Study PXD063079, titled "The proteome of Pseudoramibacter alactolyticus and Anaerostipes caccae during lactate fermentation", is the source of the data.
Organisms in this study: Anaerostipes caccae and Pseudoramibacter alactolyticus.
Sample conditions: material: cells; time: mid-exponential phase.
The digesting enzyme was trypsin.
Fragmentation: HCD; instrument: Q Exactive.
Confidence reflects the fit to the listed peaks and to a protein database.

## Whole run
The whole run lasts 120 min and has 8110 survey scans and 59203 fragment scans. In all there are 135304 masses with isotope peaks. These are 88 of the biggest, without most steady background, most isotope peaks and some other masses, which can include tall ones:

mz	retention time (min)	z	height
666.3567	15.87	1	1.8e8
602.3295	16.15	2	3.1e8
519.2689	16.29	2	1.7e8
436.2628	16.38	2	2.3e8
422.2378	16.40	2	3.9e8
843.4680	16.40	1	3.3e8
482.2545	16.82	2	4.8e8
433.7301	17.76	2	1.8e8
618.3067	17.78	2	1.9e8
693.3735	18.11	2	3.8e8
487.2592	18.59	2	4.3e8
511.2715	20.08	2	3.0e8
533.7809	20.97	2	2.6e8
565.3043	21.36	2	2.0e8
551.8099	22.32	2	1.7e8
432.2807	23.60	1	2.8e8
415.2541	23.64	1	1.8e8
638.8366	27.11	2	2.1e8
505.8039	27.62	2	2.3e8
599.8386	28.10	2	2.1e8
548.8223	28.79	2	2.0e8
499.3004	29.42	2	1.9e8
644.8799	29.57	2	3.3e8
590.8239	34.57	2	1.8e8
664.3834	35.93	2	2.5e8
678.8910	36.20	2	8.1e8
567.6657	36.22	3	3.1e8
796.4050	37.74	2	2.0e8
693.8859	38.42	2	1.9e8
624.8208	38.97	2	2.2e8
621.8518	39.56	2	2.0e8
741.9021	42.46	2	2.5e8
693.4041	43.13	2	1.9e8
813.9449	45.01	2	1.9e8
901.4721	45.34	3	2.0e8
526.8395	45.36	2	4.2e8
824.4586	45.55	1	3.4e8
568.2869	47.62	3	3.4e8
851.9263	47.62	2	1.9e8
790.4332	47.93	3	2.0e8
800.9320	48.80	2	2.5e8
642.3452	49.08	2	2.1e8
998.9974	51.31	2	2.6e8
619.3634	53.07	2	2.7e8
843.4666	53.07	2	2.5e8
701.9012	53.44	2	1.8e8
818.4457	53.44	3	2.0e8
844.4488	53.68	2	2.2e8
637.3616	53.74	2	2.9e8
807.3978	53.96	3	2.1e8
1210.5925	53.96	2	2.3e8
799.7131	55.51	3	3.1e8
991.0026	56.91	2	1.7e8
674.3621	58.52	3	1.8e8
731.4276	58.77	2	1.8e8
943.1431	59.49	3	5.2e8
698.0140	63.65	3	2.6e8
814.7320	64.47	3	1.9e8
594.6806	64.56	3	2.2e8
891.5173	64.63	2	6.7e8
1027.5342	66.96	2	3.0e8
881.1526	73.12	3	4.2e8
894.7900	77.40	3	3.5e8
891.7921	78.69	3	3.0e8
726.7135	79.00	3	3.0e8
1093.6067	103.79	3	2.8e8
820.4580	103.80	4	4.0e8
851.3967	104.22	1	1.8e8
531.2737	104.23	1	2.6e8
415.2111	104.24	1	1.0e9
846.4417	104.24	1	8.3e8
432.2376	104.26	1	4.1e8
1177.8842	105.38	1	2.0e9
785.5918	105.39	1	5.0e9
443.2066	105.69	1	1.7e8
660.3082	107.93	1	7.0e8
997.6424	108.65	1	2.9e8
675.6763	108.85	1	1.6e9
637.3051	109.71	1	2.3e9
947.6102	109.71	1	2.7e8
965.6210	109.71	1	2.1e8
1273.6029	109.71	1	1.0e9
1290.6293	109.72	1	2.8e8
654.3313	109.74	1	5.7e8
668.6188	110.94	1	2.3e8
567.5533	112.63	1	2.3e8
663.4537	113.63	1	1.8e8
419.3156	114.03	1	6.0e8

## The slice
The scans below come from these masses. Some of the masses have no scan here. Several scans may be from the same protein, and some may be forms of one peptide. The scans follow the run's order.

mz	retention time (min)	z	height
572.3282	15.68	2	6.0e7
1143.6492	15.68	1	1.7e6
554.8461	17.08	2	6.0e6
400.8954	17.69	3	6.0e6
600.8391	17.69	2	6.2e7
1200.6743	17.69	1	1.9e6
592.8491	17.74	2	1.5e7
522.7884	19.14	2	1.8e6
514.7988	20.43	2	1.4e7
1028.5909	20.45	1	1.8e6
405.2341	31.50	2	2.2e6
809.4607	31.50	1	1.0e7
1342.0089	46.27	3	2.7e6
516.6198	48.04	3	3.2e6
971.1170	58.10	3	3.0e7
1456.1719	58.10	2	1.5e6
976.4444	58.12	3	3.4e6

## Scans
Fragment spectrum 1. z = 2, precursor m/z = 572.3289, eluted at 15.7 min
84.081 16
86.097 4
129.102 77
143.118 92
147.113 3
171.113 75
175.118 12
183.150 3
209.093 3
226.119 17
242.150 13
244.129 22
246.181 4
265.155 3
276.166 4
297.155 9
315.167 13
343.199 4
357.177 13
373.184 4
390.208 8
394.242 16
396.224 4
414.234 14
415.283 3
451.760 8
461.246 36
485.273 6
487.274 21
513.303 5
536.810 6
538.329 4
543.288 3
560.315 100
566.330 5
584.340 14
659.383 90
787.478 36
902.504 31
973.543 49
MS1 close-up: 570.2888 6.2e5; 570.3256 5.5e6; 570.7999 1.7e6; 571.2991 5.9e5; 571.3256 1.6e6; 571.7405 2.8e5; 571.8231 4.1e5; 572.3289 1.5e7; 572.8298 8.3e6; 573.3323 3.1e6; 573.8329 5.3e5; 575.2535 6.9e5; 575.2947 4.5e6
Assignments: y1 +R = 175.118, y2 +T = 276.166, y3 +N = 390.208, y4 +A = 461.246, y5 +V = 560.315, y6 +V = 659.383, y7 +K = 787.478, y7 2+ = 394.242, y8 +D = 902.504, y8 2+ = 451.760, y9 +A = 973.543, y9 2+ = 487.274, y10 2+ +V = 536.810, b2 +AV = 171.113, b3 +A = 242.150, b4 +D = 357.177, b5 +K = 485.273, b6 +V = 584.340, y3-NH3 = 373.184, y5-NH3 = 543.288, b6-H2O = 566.330, a2 = 143.118, int DK = 244.129, int ADK = 315.167, int DKV = 343.199, int VADK = 414.234, Imm-K-NH3 = 84.081
Sequences that fit:
#1 AVADKVVANTR (prob. 99%)

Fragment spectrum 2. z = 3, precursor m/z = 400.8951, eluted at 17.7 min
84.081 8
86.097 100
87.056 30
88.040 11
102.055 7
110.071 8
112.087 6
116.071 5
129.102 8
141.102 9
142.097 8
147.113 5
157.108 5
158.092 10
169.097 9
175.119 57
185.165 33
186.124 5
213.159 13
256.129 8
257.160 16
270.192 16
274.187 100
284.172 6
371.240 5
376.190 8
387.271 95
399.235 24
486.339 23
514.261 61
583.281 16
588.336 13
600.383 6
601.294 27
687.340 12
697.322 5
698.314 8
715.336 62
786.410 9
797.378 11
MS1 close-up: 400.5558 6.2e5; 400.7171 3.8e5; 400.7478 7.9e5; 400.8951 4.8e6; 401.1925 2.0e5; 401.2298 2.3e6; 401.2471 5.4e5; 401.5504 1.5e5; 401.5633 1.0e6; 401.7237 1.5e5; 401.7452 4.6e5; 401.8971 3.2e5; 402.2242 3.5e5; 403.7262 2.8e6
Assignments: y1 +R = 175.119, y2 +V = 274.187, y3 +I = 387.271, y4 +V = 486.339, y5 +N = 600.383, b2 +RL = 270.192, b3 +E = 399.235, b4 +D = 514.261, b5 +S = 601.294, b6 +N = 715.336, y1-H2O = 157.108, y1-NH3 = 158.092, y2-NH3 = 257.160, b5-H2O = 583.281, b6-H2O = 697.322, b6-NH3 = 698.314, b7-NH3 = 797.378, a3 = 371.240, a6 = 687.340, int VI-CO = 185.165, int VI = 213.159, Imm-L/I = 86.097, Imm-N = 87.056, Imm-D = 88.040, Imm-E = 102.055, Imm-R-NH3 = 112.087
Sequences that fit:
#1 RLEDSNVIVR (prob. 99%)

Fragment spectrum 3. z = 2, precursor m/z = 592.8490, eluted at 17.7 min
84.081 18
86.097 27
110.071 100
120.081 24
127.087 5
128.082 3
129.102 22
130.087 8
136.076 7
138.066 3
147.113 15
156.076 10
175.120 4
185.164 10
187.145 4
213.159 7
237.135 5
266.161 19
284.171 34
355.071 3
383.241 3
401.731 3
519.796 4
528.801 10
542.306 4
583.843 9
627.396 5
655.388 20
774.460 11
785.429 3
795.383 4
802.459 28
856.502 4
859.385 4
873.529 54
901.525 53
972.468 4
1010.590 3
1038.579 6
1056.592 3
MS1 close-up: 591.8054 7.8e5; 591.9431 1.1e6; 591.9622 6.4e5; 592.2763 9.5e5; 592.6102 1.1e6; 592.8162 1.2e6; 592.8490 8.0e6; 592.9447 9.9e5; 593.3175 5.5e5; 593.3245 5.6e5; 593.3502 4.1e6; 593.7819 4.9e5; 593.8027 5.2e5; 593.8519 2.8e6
Assignments: y1 +K = 147.113, y2 +H = 284.171, y3 +V = 383.241, b6 = 542.306, b7 +I = 655.388, b8 +F = 802.459, b8 2+ = 401.731, b9 +V = 901.525, b10 +H = 1038.579, b10 2+ = 519.796, y1-H2O = 129.102, y1-NH3 = 130.087, y2-H2O = 266.161, b8-NH3 = 785.429, a7 = 627.396, a8 = 774.460, a9 = 873.529, a10 = 1010.590, parent-H2O 2+ = 583.843, int VH = 237.135, Imm-K-NH3 = 84.081, Imm-L/I = 86.097, Imm-H = 110.071, Imm-F = 120.081
Sequences that fit:
#1 RGVAGTIFVHK (prob. 99%)

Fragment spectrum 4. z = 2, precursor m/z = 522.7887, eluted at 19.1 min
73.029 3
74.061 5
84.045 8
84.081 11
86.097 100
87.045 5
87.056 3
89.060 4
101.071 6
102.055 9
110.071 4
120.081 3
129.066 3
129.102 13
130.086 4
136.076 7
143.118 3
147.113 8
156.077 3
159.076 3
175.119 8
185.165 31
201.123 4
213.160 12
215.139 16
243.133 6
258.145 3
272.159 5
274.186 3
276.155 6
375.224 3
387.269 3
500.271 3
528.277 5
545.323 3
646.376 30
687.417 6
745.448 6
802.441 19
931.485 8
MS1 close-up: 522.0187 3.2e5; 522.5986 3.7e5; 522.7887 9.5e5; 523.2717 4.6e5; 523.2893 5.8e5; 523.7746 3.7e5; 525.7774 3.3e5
Relative to scan 2, this peptide measures about 156.10 Da lighter. Recurring here: that scan's y1, y2 and y3. Moved by the same mass: that scan's b3 to 243.133 (b2 here).
Assignments: y1 +R = 175.119, y2 +V = 274.186, y3 +I = 387.269, y6 +SNV = 687.417, y7 +D = 802.441, y8 +E = 931.485, b2 +LE = 243.133, a2 = 215.139, int VI-CO = 185.165, int VI = 213.160, Imm-E-H2O = 84.045, Imm-L/I = 86.097, Imm-N = 87.056, Imm-E = 102.055
Sequences that fit:
#1 LEDSNVIVR (prob. 99%)

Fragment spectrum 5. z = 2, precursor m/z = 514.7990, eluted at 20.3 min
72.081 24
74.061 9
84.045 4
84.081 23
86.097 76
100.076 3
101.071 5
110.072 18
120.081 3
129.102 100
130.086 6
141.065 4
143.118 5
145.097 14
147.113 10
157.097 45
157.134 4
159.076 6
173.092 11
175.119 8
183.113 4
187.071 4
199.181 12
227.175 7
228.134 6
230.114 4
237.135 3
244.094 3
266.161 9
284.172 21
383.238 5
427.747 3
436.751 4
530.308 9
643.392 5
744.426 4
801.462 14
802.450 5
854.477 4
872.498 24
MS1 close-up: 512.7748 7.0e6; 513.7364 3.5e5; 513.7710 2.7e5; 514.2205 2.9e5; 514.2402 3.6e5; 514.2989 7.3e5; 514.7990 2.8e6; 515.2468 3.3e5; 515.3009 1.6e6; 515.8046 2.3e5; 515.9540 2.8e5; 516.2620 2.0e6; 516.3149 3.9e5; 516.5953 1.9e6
Against scan 3, this peptide measures about 156.10 Da lighter. Shared peaks include scan 3's y1, y2 and y3.
Assignments: y1 +K = 147.113, y2 +H = 284.172, y3 +V = 383.238, y4 +F = 530.308, y5 +I = 643.392, y7 +GT = 801.462, y8 +A = 872.498, y8 2+ = 436.751, b2 +GV = 157.097, b3 +A = 228.134, y1-NH3 = 130.086, y2-H2O = 266.161, y8-H2O 2+ = 427.747, a2 = 129.102, int GT-H2O = 141.065, int GT = 159.076, int AGT = 230.114, int VH = 237.135, Imm-V = 72.081, Imm-T = 74.061, Imm-K-NH3 = 84.081, Imm-L/I = 86.097, Imm-H = 110.072, Imm-F = 120.081
Sequences that fit:
#1 GVAGTIFVHK (prob. 99%)

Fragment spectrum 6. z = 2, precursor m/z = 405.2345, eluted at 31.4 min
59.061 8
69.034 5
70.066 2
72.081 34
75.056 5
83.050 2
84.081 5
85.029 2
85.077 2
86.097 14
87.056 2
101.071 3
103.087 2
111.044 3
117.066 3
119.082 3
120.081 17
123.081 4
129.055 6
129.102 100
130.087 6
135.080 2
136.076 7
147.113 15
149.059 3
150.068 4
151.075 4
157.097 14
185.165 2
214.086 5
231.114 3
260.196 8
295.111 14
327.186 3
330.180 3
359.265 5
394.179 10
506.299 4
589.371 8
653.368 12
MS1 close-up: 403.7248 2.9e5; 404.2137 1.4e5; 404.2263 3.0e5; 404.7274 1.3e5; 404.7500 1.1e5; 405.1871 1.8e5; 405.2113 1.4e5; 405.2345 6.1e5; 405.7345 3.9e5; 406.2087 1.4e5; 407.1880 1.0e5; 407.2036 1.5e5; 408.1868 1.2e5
Assignments: y1 +K = 147.113, y2 +I = 260.196, y3 +V = 359.265, y4 +M(+15.99) = 506.299, y5 +F = 653.368, y5 2+ = 327.186, b2 +GV = 157.097, y1-NH3 = 130.087, y5-CH4SO = 589.371, a2 = 129.102, int FM(+15.99) = 295.111, int VFM(+15.99) = 394.179, Imm-V = 72.081, Imm-K-NH3 = 84.081, Imm-L/I = 86.097, Imm-F = 120.081
Sequences that fit:
#1 GVFM(+15.99)VIK (prob. 85%)
#2 another sequence or form (prob. 15%)

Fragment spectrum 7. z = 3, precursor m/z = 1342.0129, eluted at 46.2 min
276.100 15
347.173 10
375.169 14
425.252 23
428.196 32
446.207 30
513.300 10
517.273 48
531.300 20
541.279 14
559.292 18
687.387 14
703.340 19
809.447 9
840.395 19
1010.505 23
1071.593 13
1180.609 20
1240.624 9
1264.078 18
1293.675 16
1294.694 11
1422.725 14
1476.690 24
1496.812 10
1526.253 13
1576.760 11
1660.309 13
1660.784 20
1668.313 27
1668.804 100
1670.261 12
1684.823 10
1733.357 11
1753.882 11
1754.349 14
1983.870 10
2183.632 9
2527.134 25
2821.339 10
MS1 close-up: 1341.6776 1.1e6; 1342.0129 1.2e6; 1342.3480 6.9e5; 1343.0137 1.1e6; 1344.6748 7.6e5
Assignments: y5 = 517.273, y7 +GE = 703.340, y8 +H = 840.395, y10 +GI = 1010.505, y12 +GI = 1180.609, y13 +L = 1293.675, y14 +E = 1422.725, y19 = 1983.870, y24 = 2527.134, y24 2+ = 1264.078, y33 2+ = 1668.313, b3 +SMG = 276.100, b4 +V = 375.169, b5 +A = 446.207, b6 +L = 559.292, b7 +K = 687.387, b11 = 1071.593, b33 2+ = 1660.309, b5-H2O = 428.196, b6-H2O = 541.279, b31-H2O 2+ = 1526.253, a4 = 347.173, int PAAGK = 425.252, y33 2+ isotope = 1668.804
Sequences that fit:
#1 SMGVALKPSTVPAAGKPGFELGEDEMELGIGIHGEPGTSR via the M+2 peak (prob. 90%)

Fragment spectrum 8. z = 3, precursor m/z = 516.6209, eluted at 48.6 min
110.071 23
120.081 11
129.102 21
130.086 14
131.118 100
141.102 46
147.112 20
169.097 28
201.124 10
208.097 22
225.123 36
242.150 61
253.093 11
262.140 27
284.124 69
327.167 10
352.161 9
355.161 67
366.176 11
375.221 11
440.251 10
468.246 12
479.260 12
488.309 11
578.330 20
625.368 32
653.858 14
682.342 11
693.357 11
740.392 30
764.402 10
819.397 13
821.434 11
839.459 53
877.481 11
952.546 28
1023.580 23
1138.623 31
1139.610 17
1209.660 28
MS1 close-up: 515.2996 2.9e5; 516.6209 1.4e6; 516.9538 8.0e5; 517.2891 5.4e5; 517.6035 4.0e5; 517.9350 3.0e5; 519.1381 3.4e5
Assignments: y1 +K = 147.112, y2 +D = 262.140, y3 +L = 375.221, y4 +L = 488.309, y5 +H = 625.368, y6 +D = 740.392, y7 +V = 839.459, y8 +I = 952.546, y9 +A = 1023.580, y10 +D = 1138.623, y11 +A = 1209.660, y12 2+ +P = 653.858, b2 +LQ = 242.150, y1-H2O = 129.102, y1-NH3 = 130.086, b2-NH3 = 225.123, int PA-CO = 141.102, int PA = 169.097, int DH = 253.093, int PAD = 284.124, int VDH = 352.161, int PADA = 355.161, int DHL = 366.176, int PADAI = 468.246, int DHLL = 479.260, Imm-H = 110.071
Sequences that fit:
#1 LQPADAIVDHLLDK (prob. 99%)

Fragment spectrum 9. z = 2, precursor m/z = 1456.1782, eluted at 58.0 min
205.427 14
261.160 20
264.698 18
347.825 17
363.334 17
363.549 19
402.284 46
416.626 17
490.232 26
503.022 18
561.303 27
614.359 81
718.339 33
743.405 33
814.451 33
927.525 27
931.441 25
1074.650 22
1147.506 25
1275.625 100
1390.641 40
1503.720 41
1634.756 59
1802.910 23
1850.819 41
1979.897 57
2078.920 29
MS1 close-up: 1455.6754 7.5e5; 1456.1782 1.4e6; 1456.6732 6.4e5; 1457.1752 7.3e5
Assignments: y3 +KVR = 402.284, y5 +PD = 614.359, y6 +E = 743.405, y7 +A = 814.451, y8 +L = 927.525, y11 +GMC(+57.02) = 1275.625, y12 +D = 1390.641, y13 +L = 1503.720, y14 +M = 1634.756, y16 +SE = 1850.819, y17 +E = 1979.897, y18 +V = 2078.920, b2 +FI = 261.160, b4 +ND = 490.232, b6 +VE = 718.339, b8 +NV = 931.441, b10 +ES = 1147.506
Sequences that fit:
#1 FINDVENVESEMLDGMC(+57.02)LAEPDKVR via the M+1 peak (prob. 99%)

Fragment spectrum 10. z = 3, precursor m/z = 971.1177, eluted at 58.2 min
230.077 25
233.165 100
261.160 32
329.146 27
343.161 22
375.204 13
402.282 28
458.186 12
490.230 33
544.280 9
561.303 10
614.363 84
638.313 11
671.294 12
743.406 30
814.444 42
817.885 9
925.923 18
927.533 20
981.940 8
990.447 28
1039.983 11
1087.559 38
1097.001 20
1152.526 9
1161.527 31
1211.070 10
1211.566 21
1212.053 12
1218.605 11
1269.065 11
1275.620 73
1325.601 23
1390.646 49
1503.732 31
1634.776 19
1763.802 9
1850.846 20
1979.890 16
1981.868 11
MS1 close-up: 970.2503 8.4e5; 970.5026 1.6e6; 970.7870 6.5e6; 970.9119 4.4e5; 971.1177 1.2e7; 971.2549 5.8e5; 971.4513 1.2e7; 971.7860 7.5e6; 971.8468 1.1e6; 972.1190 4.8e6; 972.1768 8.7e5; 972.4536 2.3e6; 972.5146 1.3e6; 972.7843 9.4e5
Assignments: y3 +KVR = 402.282, y5 +PD = 614.363, y6 +E = 743.406, y7 +A = 814.444, y8 +L = 927.533, y9 +C(+57.02) = 1087.559, y9 2+ = 544.280, y10 +M = 1218.605, y11 +G = 1275.620, y11 2+ = 638.313, y12 +D = 1390.646, y13 +L = 1503.732, y14 +M = 1634.776, y14 2+ = 817.885, y15 +E = 1763.802, y16 +S = 1850.846, y16 2+ = 925.923, y17 +E = 1979.890, y17 2+ = 990.447, y18 2+ +V = 1039.983, y19 2+ +N = 1097.001, y20 2+ +E = 1161.527, y21 2+ +V = 1211.070, y23 2+ +ND = 1325.601, b2 +FI = 261.160, b3 +N = 375.204, b4 +D = 490.230, y17-NH3 2+ = 981.940, y20-H2O 2+ = 1152.526, a2 = 233.165, int ND = 230.077, int NDV = 329.146, int IND = 343.161, int NDVE = 458.186, y21 2+ isotope = 1211.566
Sequences that fit:
#1 FINDVENVESEMLDGMC(+57.02)LAEPDKVR via the M+1 peak (prob. 99%)

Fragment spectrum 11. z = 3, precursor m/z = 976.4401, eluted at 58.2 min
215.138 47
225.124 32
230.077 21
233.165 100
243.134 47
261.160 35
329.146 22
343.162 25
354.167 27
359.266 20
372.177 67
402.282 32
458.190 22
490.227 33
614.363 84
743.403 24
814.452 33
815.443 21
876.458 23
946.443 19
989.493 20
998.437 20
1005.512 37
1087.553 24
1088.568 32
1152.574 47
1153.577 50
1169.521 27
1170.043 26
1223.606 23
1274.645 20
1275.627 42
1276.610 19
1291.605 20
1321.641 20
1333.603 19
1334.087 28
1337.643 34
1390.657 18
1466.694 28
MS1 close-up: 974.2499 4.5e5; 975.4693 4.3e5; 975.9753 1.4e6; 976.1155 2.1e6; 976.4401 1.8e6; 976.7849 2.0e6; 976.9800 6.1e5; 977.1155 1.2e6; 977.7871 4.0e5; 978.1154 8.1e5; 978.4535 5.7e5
Assignments: y3 +KVR = 402.282, y5 +PD = 614.363, y6 +E = 743.403, y7 +A = 814.452, y9 +C(+57.02)L = 1087.553, y11 +GM = 1275.627, y12 +D = 1390.657, y17 2+ = 998.437, y20 2+ +ENV = 1169.521, y23 2+ +N(+0.98)DV = 1334.087, b2 +FI = 261.160, a2 = 233.165, int VEN = 343.162, int DVEN = 458.190
Sequences that fit:
#1 FIN(+0.98)DVENVESEM(+15.99)LDGMC(+57.02)LAEPDKVR (prob. 35%)
#2 FINDVEN(+0.98)VESEM(+15.99)LDGMC(+57.02)LAEPDKVR (prob. 30%)
#3 FINDVENVESEM(+15.99)LDGMC(+57.02)LAEPDKVR via the M+1 peak (prob. 25%)

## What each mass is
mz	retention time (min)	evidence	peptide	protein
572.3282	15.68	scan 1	AVADKVVANTR	dhaK
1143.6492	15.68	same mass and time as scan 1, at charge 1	AVADKVVANTR	dhaK
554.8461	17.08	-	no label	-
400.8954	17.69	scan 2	RLEDSNVIVR	dhaK
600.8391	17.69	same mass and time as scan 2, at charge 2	RLEDSNVIVR	dhaK
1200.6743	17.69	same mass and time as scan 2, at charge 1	RLEDSNVIVR	dhaK
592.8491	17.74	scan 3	RGVAGTIFVHK	dhaK
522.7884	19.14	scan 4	LEDSNVIVR	dhaK
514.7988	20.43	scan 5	GVAGTIFVHK	dhaK
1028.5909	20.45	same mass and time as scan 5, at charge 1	GVAGTIFVHK	dhaK
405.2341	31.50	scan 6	GVFM(+15.99)VIK	dhaK
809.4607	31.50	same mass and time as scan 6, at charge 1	GVFM(+15.99)VIK	dhaK
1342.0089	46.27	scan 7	SMGVALKPSTVPAAGKPGFELGEDEMELGIGIHGEPGTSR via the M+2 peak	dhaK
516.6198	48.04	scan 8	LQPADAIVDHLLDK	dhaK
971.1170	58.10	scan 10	FINDVENVESEMLDGMC(+57.02)LAEPDKVR via the M+1 peak	dhaK
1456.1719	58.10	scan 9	FINDVENVESEMLDGMC(+57.02)LAEPDKVR via the M+1 peak	dhaK
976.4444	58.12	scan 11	FIN(+0.98)DVENVESEM(+15.99)LDGMC(+57.02)LAEPDKVR (uncertain)	dhaK

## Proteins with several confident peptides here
- Scans 1, 2, 3, 4, 5, 6, 7, 8, 9, 10 and 11: 9 peptides of phosphoenolpyruvate--glycerone phosphotransferase (dhaK, E6MJW8). These scans cover residues 4-38, 98-104, 146-156, 173-223 and 226-239 of its 330 residues.